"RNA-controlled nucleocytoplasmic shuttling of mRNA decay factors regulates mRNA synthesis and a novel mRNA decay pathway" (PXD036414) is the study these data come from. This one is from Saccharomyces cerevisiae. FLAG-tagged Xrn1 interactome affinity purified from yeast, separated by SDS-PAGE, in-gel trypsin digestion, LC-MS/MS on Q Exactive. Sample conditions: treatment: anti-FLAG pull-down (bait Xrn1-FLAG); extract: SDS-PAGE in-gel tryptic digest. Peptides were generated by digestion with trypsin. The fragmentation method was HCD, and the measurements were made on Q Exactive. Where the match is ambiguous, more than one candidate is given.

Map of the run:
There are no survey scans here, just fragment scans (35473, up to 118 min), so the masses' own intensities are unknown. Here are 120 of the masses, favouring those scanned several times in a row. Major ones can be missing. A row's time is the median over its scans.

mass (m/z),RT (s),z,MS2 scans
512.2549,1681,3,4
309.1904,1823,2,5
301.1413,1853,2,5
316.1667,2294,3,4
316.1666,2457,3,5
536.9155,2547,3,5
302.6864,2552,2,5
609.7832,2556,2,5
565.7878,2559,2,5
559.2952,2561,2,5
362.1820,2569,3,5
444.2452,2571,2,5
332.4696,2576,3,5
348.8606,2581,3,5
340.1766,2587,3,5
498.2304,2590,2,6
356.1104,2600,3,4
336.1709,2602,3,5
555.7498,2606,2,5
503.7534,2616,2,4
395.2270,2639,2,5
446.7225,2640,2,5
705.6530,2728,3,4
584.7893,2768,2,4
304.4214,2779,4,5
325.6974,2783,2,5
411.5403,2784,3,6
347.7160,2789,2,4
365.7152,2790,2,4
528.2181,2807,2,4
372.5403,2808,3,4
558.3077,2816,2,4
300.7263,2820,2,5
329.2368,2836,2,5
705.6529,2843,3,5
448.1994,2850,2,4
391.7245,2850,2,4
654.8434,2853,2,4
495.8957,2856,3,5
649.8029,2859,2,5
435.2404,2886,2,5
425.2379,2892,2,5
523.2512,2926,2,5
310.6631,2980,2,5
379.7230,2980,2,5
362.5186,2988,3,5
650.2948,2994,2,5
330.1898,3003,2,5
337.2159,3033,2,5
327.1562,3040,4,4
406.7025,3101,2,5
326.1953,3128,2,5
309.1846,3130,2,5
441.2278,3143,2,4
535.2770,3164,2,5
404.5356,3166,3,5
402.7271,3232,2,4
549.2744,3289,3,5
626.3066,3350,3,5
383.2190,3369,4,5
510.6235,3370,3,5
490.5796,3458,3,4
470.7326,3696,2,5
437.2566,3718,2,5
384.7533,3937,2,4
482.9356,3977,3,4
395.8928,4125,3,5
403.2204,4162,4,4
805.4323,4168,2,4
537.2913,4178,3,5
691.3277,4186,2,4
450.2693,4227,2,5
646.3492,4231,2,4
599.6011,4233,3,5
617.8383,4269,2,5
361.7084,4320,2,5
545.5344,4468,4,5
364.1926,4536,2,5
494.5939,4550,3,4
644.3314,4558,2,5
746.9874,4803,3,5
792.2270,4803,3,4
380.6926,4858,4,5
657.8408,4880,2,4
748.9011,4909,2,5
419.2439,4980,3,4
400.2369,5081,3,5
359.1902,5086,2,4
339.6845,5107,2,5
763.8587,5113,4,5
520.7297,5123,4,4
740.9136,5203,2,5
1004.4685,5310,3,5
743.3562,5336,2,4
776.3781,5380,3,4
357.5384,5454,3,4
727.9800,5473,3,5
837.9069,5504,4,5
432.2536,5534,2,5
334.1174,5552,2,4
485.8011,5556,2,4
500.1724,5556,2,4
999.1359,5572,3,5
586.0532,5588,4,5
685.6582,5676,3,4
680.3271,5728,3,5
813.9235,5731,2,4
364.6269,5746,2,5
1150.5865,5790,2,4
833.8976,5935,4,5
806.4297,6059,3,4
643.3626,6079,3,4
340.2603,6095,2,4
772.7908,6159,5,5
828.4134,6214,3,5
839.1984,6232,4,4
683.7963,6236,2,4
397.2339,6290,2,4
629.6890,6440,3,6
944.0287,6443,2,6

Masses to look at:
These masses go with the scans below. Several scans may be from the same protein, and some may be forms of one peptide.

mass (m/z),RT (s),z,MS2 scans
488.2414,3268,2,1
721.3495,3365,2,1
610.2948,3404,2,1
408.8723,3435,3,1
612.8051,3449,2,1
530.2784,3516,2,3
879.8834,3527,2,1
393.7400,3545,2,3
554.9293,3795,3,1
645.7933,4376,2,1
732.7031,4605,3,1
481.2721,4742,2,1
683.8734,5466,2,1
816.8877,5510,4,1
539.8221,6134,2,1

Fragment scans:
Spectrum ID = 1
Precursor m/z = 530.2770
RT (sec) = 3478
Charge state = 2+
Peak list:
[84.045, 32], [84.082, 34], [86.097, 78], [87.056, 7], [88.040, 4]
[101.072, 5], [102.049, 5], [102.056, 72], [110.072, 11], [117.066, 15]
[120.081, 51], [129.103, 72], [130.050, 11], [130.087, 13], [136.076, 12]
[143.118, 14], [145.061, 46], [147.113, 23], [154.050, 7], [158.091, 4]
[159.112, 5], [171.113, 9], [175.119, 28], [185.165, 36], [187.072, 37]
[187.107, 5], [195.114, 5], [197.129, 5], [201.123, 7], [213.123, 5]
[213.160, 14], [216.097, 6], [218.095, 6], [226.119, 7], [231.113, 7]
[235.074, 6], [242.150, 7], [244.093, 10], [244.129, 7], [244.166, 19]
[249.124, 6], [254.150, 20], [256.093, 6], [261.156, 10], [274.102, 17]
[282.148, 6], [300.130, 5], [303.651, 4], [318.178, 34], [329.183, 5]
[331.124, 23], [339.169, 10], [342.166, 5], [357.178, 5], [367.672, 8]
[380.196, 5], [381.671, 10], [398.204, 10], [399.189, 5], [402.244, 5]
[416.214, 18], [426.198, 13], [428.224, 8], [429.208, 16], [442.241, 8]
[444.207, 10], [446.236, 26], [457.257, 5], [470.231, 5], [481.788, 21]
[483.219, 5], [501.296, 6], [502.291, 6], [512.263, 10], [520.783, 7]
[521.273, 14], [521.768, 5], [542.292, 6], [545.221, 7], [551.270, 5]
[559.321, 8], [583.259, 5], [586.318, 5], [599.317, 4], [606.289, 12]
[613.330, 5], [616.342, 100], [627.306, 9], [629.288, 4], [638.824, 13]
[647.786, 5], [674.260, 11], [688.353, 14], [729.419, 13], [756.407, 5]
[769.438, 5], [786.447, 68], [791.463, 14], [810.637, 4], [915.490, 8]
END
Best match: SGEGLGIQGNK [99%]
Ion assignments: 147.113 = y1, 261.156 = y2, 318.178 = y3, 446.236 = y4, 559.321 = y5, 616.342 = y6, 729.419 = y7, 786.447 = y8, 915.490 = y9, 145.061 = b2, 274.102 = b3, 331.124 = b4, 444.207 = b5, 129.103 = y1-H2O, 130.087 = y1-NH3, 244.129 = y2-NH3, 428.224 = y4-H2O, 429.208 = y4-NH3, 542.292 = y5-NH3, 599.317 = y6-NH3, 256.093 = b3-H2O, 426.198 = b5-H2O, 483.219 = b6-H2O, 117.066 = a2, 416.214 = a5, 521.273 = precursor-H2O²⁺, 244.093 = internal GEG, 300.130 = internal QGN, 357.178 = internal GEGL, 84.045 = immonium E-H2O, 84.082 = immonium K-NH3, 86.097 = immonium L/I, 87.056 = immonium N, 101.072 = immonium Q, 102.056 = immonium E

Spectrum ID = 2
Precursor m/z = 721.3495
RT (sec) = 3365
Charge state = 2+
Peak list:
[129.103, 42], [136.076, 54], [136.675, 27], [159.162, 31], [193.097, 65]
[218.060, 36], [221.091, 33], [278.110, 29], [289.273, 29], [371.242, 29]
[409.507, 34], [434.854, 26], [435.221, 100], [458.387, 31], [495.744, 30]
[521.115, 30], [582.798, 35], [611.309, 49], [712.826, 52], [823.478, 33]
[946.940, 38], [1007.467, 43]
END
Best match: no confident match

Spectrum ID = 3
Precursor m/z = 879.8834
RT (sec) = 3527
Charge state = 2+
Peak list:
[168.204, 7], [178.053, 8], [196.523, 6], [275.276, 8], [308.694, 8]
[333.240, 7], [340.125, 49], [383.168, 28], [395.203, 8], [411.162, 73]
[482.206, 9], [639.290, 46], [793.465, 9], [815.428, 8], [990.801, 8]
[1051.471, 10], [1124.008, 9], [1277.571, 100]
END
Best match: [Gln->pyro-Glu]-QNNAAPEGEQTTC[Carbamidomethyl]VEK [90%]
Ion assignments: 1051.471 = y9, 1277.571 = y11, 639.290 = y11²⁺, 340.125 = b3, 411.162 = b4, 482.206 = b5, 383.168 = a4

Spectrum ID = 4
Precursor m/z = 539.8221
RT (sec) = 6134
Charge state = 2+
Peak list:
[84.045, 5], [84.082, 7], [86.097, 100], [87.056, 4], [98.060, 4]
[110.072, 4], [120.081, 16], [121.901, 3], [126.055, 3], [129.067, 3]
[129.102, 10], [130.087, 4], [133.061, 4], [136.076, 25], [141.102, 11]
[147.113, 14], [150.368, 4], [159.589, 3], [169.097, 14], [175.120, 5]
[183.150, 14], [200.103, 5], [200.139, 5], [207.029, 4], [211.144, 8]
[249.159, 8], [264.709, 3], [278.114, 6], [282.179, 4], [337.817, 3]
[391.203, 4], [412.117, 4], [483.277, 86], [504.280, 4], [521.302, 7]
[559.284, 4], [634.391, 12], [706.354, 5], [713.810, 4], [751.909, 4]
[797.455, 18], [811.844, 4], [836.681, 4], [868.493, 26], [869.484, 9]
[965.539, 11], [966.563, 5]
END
Best match: LPAYLNFIK [90%]
Ion assignments: 147.113 = y1, 521.302 = y4, 634.391 = y5, 797.455 = y6, 868.493 = y7, 965.539 = y8, 483.277 = y8²⁺, 211.144 = b2, 282.179 = b3, 129.102 = y1-H2O, 130.087 = y1-NH3, 504.280 = y4-NH3, 183.150 = a2, 141.102 = internal PA-CO, 169.097 = internal PA, 559.284 = internal PAYLN, 706.354 = internal PAYLNF, 84.082 = immonium K-NH3, 86.097 = immonium L/I, 87.056 = immonium N, 120.081 = immonium F, 136.076 = immonium Y

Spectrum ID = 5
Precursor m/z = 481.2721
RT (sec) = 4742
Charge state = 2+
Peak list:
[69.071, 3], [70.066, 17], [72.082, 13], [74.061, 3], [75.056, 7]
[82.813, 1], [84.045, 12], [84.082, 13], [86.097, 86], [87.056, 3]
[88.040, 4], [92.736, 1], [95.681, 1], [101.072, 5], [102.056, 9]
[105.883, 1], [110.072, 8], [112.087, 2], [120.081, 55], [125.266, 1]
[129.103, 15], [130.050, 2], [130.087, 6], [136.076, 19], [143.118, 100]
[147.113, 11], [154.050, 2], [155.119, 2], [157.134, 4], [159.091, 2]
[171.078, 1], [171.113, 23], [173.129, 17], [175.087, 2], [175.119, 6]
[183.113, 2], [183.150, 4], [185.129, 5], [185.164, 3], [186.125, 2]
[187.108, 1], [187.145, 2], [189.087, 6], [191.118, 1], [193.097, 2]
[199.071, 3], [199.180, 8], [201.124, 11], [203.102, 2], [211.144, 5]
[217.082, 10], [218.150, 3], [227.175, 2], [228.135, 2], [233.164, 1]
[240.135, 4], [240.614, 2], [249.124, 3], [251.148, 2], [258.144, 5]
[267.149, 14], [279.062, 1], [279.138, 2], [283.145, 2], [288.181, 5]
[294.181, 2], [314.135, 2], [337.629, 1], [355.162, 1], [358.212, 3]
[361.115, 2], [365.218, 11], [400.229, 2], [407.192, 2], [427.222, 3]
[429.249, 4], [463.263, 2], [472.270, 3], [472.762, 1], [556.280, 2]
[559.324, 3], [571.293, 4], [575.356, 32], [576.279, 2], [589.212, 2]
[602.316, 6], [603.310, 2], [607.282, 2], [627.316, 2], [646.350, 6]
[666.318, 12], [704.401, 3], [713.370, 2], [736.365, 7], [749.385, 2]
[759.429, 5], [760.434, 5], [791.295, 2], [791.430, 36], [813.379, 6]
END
Best match: GISEPIFAK [99%]
Ion assignments: 147.113 = y1, 218.150 = y2, 365.218 = y3, 575.356 = y5, 288.181 = y5²⁺, 704.401 = y6, 791.430 = y7, 171.113 = b2, 258.144 = b3, 129.103 = y1-H2O, 130.087 = y1-NH3, 201.124 = y2-NH3, 240.135 = b3-H2O, 143.118 = a2, 472.270 = precursor-H2O²⁺, 472.762 = precursor-NH3²⁺, 183.150 = internal PI-CO, 189.087 = internal SE-CO, 199.071 = internal SE-H2O, 211.144 = internal PI, 217.082 = internal SE, 314.135 = internal SEP, 358.212 = internal PIF, 427.222 = internal ISEP, 429.249 = internal PIFA, 70.066 = immonium P, 84.045 = immonium E-H2O, 84.082 = immonium K-NH3, 86.097 = immonium L/I, 102.056 = immonium E, 120.081 = immonium F

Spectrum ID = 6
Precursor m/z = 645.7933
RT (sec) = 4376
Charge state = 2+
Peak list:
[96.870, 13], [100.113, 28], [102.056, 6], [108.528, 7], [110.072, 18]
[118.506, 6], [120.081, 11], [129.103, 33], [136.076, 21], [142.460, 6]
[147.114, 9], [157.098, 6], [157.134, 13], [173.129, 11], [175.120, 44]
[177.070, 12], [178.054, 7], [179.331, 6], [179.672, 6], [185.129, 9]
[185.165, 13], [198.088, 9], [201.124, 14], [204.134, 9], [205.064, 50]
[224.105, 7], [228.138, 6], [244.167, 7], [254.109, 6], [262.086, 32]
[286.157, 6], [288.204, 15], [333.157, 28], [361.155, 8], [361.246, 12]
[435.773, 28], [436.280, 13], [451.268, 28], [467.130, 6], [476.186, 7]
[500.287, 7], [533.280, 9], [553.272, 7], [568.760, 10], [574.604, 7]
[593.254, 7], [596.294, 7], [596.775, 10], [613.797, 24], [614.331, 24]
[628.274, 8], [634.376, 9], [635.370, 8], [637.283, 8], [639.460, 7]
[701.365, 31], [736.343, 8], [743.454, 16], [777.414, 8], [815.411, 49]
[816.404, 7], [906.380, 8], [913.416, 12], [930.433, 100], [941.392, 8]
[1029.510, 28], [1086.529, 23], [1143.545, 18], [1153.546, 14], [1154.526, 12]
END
Best match: M[Oxidation]GGVDNSYYLR [99%]
Ion assignments: 175.120 = y1, 288.204 = y2, 451.268 = y3, 614.331 = y4, 701.365 = y5, 815.411 = y6, 930.433 = y7, 1029.510 = y8, 1086.529 = y9, 1143.545 = y10, 205.064 = b2, 262.086 = b3, 361.155 = b4, 476.186 = b5, 913.416 = y7-NH3, 198.088 = b3-CH4SO, 177.070 = a2, 333.157 = a4, 613.797 = precursor-CH4SO²⁺, 637.283 = precursor-NH3²⁺, 129.103 = internal GV-CO, 157.098 = internal GV, 136.076 = immonium Y

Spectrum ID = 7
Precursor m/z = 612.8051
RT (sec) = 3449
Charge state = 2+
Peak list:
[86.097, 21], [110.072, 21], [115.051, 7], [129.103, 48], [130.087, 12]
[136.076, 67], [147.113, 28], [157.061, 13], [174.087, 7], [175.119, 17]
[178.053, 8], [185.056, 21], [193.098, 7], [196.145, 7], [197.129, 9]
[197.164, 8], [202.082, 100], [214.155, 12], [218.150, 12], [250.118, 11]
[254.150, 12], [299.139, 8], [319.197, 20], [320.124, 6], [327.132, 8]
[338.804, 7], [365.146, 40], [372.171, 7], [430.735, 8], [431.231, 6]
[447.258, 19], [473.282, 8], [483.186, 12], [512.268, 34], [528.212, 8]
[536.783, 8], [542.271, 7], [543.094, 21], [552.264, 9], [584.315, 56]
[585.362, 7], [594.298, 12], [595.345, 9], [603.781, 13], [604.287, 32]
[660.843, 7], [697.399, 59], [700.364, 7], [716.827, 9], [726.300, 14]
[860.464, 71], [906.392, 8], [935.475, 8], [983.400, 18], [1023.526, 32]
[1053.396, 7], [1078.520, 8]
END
Best match: SNYYLHQTAK [99%]
Ion assignments: 147.113 = y1, 218.150 = y2, 319.197 = y3, 447.258 = y4, 584.315 = y5, 697.399 = y6, 860.464 = y7, 430.735 = y7²⁺, 1023.526 = y8, 512.268 = y8²⁺, 202.082 = b2, 365.146 = b3, 528.212 = b4, 129.103 = y1-H2O, 130.087 = y1-NH3, 185.056 = b2-NH3, 174.087 = a2, 604.287 = precursor-NH3²⁺, 299.139 = internal YY-CO, 327.132 = internal YY, 542.271 = internal YLHQ, 86.097 = immonium L/I, 110.072 = immonium H, 136.076 = immonium Y

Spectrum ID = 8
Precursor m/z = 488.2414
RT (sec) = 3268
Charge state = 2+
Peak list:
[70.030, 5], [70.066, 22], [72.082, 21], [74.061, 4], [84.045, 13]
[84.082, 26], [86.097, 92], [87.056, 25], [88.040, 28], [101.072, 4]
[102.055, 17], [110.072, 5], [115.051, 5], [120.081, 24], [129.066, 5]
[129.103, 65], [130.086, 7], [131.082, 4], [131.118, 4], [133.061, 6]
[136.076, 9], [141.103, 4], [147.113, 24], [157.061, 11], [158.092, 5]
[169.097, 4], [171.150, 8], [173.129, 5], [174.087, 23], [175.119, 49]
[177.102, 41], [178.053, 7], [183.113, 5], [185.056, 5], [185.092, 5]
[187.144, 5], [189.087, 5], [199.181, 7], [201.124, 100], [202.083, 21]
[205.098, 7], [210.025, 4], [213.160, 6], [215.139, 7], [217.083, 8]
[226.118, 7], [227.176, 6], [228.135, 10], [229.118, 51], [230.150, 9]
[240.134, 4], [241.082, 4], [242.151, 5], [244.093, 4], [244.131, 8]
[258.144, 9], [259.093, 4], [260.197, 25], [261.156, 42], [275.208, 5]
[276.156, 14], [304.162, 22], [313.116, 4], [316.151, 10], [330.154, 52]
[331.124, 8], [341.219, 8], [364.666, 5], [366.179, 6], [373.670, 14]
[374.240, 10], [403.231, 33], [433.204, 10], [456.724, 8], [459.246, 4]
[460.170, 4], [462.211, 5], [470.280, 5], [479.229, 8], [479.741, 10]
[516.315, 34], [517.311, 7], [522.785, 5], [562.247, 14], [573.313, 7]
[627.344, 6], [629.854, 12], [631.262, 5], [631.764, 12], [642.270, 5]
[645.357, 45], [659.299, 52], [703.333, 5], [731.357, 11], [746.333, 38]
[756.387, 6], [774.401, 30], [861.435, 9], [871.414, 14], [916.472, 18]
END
Best match: NSEEIVER [99%]
Ion assignments: 175.119 = y1, 304.162 = y2, 403.231 = y3, 516.315 = y4, 645.357 = y5, 774.401 = y6, 861.435 = y7, 202.083 = b2, 331.124 = b3, 460.170 = b4, 158.092 = y1-NH3, 627.344 = y5-H2O, 756.387 = y6-H2O, 185.056 = b2-NH3, 313.116 = b3-H2O, 87.056 = a1, 174.087 = a2, 72.082 = immonium V, 84.045 = immonium E-H2O, 86.097 = immonium L/I, 102.055 = immonium E

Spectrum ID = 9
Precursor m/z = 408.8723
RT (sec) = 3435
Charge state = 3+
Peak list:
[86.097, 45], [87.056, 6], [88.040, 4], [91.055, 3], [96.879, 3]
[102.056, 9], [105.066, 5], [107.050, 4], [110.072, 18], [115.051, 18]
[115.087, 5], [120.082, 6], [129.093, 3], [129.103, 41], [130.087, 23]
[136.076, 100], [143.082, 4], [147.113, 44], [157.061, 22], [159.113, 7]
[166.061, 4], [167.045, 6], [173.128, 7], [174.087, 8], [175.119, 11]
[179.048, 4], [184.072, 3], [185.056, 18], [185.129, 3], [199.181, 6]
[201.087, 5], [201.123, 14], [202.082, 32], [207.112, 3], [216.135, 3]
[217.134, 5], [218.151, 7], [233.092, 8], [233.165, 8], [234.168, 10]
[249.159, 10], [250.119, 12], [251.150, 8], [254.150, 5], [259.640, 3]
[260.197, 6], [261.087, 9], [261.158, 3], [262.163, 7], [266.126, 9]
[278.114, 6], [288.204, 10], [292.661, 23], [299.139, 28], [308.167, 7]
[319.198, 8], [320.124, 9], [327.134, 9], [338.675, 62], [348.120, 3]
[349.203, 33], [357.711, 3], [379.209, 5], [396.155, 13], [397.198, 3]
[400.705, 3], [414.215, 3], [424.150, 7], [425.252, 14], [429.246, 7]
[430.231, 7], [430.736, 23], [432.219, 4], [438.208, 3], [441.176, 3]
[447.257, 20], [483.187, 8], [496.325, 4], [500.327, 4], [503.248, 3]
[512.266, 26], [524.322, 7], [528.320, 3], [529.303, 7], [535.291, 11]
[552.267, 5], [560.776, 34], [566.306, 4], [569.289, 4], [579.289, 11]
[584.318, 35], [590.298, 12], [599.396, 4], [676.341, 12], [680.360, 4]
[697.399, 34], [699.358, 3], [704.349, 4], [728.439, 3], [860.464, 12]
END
Same neutral mass as scan 7, in a different charge state and at about the same time. The peaks in common include that scan's y2, y3, y4, y5, y6, y7, y7²⁺ and y8²⁺.
Best match: SNYYLHQTAK [99%]
Ion assignments: 147.113 = y1, 218.151 = y2, 319.198 = y3, 447.257 = y4, 584.318 = y5, 292.661 = y5²⁺, 697.399 = y6, 349.203 = y6²⁺, 860.464 = y7, 430.736 = y7²⁺, 512.266 = y8²⁺, 569.289 = y9²⁺, 202.082 = b2, 129.103 = y1-H2O, 130.087 = y1-NH3, 201.123 = y2-NH3, 429.246 = y4-H2O, 430.231 = y4-NH3, 566.306 = y5-H2O, 560.776 = y9-NH3²⁺, 184.072 = b2-H2O, 185.056 = b2-NH3, 348.120 = b3-NH3, 174.087 = a2, 250.119 = internal NY-CO, 251.150 = internal LH, 266.126 = internal HQ, 278.114 = internal NY, 299.139 = internal YY-CO, 327.134 = internal YY, 379.209 = internal LHQ, 414.215 = internal YLH, 438.208 = internal HQTA, 441.176 = internal NYY, 86.097 = immonium L/I, 87.056 = immonium N, 110.072 = immonium H, 136.076 = immonium Y

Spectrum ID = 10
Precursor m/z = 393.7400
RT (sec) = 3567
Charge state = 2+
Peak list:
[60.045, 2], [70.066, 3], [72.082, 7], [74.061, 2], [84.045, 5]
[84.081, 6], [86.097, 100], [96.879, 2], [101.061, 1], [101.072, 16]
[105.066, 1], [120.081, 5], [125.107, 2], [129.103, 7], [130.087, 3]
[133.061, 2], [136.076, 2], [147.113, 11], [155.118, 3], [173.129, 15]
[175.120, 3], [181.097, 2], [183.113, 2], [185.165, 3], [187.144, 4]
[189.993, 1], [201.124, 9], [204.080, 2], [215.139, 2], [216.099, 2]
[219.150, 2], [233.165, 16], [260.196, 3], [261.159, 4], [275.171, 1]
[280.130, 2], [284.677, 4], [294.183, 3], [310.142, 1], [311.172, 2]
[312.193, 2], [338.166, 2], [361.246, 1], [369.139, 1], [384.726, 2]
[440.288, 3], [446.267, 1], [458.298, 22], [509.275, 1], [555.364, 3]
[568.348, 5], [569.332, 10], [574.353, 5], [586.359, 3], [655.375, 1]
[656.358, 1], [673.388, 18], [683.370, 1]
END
Best match: LSQPTLK [99%]
Ion assignments: 147.113 = y1, 260.196 = y2, 361.246 = y3, 458.298 = y4, 586.359 = y5, 673.388 = y6, 201.124 = b2, 129.103 = y1-H2O, 130.087 = y1-NH3, 440.288 = y4-H2O, 568.348 = y5-H2O, 569.332 = y5-NH3, 284.677 = y5-H2O²⁺, 655.375 = y6-H2O, 656.358 = y6-NH3, 183.113 = b2-H2O, 311.172 = b3-H2O, 509.275 = b5-H2O, 173.129 = a2, 187.144 = internal TL-CO, 215.139 = internal TL, 216.099 = internal SQ, 294.183 = internal PTL-H2O, 312.193 = internal PTL, 60.045 = immonium S, 70.066 = immonium P, 74.061 = immonium T, 84.045 = immonium Q-NH3, 84.081 = immonium K-NH3, 86.097 = immonium L/I, 101.072 = immonium Q

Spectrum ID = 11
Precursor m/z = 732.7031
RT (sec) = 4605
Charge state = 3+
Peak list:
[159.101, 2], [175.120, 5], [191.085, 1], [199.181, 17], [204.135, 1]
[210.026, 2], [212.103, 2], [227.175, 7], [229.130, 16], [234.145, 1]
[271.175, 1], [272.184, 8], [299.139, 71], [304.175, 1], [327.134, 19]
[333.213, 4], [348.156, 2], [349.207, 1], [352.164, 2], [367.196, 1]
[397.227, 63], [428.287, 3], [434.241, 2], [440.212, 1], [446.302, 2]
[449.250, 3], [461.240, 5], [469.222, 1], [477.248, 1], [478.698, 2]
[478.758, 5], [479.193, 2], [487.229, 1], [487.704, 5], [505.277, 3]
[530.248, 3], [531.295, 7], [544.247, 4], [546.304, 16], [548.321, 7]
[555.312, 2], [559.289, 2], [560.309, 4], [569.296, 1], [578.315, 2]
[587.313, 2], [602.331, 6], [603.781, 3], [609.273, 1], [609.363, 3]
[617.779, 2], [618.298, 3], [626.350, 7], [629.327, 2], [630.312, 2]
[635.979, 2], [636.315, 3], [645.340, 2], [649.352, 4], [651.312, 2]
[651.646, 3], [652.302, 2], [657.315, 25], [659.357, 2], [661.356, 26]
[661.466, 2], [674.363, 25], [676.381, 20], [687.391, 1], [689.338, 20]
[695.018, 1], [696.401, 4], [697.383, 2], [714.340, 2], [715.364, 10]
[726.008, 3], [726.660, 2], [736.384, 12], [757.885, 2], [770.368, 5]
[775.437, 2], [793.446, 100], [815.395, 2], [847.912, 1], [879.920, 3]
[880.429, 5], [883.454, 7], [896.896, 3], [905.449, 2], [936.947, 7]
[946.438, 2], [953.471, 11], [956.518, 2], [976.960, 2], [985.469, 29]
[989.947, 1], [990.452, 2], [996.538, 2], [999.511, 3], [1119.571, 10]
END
Best match: ILPNEDRQSM[Oxidation]LFSATQTTK [90%]
Ion assignments: 349.207 = y3, 578.315 = y5, 649.352 = y6, 736.384 = y7, 883.454 = y8, 996.538 = y9, 757.885 = y13²⁺, 815.395 = y14²⁺, 879.920 = y15²⁺, 936.947 = y16²⁺, 985.469 = y17²⁺, 657.315 = y17³⁺, 227.175 = b2, 560.309 = y5-H2O, 953.471 = y17-CH4SO²⁺, 976.960 = y17-NH3²⁺, 199.181 = a2, 880.429 = y15²⁺ M+1

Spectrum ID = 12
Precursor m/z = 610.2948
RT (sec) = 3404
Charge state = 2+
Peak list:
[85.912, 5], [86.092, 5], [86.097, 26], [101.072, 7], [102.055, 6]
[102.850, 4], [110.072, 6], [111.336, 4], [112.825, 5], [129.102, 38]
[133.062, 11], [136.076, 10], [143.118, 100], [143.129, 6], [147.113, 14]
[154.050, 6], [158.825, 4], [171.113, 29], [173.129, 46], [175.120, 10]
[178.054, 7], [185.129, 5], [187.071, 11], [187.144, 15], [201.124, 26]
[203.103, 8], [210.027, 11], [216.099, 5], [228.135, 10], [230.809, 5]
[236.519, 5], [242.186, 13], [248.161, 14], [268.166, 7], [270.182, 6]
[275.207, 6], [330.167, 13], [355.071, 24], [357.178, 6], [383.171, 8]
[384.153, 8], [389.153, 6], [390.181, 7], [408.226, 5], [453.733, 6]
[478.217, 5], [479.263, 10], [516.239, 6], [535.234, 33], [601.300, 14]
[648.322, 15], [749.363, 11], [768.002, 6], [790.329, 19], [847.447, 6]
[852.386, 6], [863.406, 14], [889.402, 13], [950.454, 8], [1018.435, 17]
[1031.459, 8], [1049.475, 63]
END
Best match: AVGENTLGDDTK [99%]
Ion assignments: 147.113 = y1, 248.161 = y2, 478.217 = y4, 535.234 = y5, 648.322 = y6, 749.363 = y7, 863.406 = y8, 1049.475 = y10, 171.113 = b2, 228.135 = b3, 357.178 = b4, 129.102 = y1-H2O, 1031.459 = y10-H2O, 516.239 = y10-H2O²⁺, 143.118 = a2, 187.071 = internal GE, 216.099 = internal NT, 86.097 = immonium L/I, 102.055 = immonium E

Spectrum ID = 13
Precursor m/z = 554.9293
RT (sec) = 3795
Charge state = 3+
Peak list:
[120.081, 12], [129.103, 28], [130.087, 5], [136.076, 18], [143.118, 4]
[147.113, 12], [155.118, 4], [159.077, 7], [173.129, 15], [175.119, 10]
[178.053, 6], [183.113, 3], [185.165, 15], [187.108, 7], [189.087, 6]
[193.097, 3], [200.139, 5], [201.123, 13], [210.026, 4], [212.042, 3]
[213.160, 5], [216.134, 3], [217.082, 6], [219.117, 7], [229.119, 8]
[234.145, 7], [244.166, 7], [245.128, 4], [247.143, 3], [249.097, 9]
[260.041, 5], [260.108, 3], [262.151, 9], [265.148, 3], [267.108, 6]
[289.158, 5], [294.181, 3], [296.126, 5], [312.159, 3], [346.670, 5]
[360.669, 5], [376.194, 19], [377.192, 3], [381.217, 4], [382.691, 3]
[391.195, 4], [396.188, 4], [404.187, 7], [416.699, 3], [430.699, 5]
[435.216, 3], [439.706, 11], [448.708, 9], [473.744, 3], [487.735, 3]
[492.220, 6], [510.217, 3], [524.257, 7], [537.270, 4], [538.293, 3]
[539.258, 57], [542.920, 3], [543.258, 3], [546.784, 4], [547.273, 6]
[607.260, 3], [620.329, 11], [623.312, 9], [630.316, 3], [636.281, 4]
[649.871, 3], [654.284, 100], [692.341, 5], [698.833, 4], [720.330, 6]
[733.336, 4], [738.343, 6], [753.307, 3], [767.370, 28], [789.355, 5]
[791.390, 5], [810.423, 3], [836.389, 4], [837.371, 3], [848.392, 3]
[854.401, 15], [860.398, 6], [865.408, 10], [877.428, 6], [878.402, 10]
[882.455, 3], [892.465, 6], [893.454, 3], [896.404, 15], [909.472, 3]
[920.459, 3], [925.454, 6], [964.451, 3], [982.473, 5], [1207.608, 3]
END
Best match: EHKDIDASLDYNSR [99%]
Ion assignments: 175.119 = y1, 262.151 = y2, 376.194 = y3, 539.258 = y4, 654.284 = y5, 767.370 = y6, 854.401 = y7, 698.833 = y12²⁺, 267.108 = b2, 623.312 = b5, 312.159 = b5²⁺, 738.343 = b6, 896.404 = b8, 448.708 = b8²⁺, 245.128 = y2-NH3, 636.281 = y5-H2O, 836.389 = y7-H2O, 837.371 = y7-NH3, 249.097 = b2-H2O, 377.192 = b3-H2O, 492.220 = b4-H2O, 720.330 = b6-H2O, 360.669 = b6-H2O²⁺, 396.188 = b7-H2O²⁺, 878.402 = b8-H2O, 439.706 = b8-H2O²⁺, 159.077 = internal AS, 173.129 = internal SL-CO, 183.113 = internal SL-H2O, 201.123 = internal SL, 229.119 = internal DI, 136.076 = immonium Y

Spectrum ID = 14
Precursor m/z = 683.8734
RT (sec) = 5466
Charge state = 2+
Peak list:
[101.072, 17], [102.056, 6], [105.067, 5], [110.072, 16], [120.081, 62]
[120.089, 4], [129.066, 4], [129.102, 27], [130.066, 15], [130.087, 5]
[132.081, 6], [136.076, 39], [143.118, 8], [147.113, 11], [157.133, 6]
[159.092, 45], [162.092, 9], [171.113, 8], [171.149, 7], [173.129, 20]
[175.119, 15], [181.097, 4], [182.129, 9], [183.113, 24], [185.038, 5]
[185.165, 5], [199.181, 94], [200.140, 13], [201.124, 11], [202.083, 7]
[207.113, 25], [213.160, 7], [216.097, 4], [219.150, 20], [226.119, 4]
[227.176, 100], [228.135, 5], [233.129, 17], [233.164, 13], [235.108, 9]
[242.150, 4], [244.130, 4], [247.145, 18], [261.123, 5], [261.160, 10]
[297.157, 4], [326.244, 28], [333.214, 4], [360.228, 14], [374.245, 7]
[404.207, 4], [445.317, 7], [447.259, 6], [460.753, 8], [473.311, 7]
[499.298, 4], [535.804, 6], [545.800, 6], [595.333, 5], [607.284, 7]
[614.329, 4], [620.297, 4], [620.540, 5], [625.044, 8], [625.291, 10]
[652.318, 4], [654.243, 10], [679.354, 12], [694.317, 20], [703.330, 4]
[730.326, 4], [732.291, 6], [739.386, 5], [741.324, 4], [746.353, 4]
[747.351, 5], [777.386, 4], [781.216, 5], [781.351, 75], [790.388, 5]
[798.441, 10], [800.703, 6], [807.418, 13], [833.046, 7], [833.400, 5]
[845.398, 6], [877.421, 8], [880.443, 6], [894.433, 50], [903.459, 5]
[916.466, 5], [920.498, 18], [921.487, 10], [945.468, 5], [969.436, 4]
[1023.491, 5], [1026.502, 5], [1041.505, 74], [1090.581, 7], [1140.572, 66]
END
Best match: IIVFLSSC[Carbamidomethyl]NSVK [99%]
Ion assignments: 147.113 = y1, 333.214 = y3, 447.259 = y4, 607.284 = y5, 694.317 = y6, 781.351 = y7, 894.433 = y8, 1041.505 = y9, 1140.572 = y10, 227.176 = b2, 326.244 = b3, 473.311 = b4, 920.498 = b8, 129.102 = y1-H2O, 130.087 = y1-NH3, 1023.491 = y9-H2O, 199.181 = a2, 445.317 = a4, 173.129 = internal LS-CO, 183.113 = internal LS-H2O, 185.165 = internal IV-CO, 201.124 = internal LS, 202.083 = internal NS, 213.160 = internal IV, 219.150 = internal VF-CO, 233.164 = internal FL-CO, 247.145 = internal VF, 261.160 = internal FL, 360.228 = internal IVF, 120.081 = immonium F

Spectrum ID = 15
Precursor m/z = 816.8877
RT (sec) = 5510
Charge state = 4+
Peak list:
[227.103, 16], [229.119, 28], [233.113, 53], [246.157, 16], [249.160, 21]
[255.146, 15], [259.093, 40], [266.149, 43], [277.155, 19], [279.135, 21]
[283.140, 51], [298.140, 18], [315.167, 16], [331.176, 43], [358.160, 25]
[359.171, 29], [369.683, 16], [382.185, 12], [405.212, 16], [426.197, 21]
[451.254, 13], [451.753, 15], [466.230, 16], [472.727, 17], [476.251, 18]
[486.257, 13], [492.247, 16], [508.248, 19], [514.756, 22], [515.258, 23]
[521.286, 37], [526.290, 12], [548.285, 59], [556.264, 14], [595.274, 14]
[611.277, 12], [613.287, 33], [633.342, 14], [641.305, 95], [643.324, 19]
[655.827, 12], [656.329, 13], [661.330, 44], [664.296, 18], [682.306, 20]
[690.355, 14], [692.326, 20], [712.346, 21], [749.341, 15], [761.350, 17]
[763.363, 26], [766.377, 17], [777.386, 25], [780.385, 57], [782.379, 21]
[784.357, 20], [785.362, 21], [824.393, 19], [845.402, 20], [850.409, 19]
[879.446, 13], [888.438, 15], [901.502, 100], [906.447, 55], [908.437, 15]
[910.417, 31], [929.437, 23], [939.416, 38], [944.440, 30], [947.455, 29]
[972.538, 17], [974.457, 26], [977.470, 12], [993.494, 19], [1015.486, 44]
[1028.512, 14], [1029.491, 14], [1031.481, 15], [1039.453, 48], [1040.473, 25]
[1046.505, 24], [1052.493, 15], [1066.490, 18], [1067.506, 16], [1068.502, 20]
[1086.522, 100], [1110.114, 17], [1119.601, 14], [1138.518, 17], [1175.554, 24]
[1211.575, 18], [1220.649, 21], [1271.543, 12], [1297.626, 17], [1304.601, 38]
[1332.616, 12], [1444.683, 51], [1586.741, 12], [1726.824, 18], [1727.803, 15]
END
Best match: no confident match

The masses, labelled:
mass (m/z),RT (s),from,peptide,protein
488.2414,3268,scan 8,NSEEIVER,SQS1
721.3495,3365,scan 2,unknown,-
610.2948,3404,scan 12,AVGENTLGDDTK,ENA2 (or a close relative)
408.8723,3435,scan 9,SNYYLHQTAK,HAS1
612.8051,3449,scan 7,SNYYLHQTAK,HAS1
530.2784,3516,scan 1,SGEGLGIQGNK,SQS1
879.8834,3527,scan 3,[Gln->pyro-Glu]-QNNAAPEGEQTTC[Carbamidomethyl]VEK,HAS1
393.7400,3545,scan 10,LSQPTLK,HAS1
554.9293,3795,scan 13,EHKDIDASLDYNSR,NMD3
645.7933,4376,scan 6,M[Oxidation]GGVDNSYYLR,SQS1
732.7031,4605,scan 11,ILPNEDRQSM[Oxidation]LFSATQTTK,HAS1
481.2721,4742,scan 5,GISEPIFAK,SQS1
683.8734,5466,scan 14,IIVFLSSC[Carbamidomethyl]NSVK,HAS1
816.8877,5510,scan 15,unknown,-
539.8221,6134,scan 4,LPAYLNFIK,SQS1

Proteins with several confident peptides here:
- Scans 1, 4, 5, 6 and 8: 5 peptides of Protein SQS1 (SQS1, P53866). These scans cover residues 148-155, 401-411, 444-452 and 735-754 of its 767 residues.
- Scans 3, 7, 9, 10, 11 and 14: 5 peptides of ATP-dependent RNA helicase HAS1 (HAS1, Q03532). These scans cover residues 28-43, 49-55, 216-234, 292-303 and 435-444 of its 505 residues.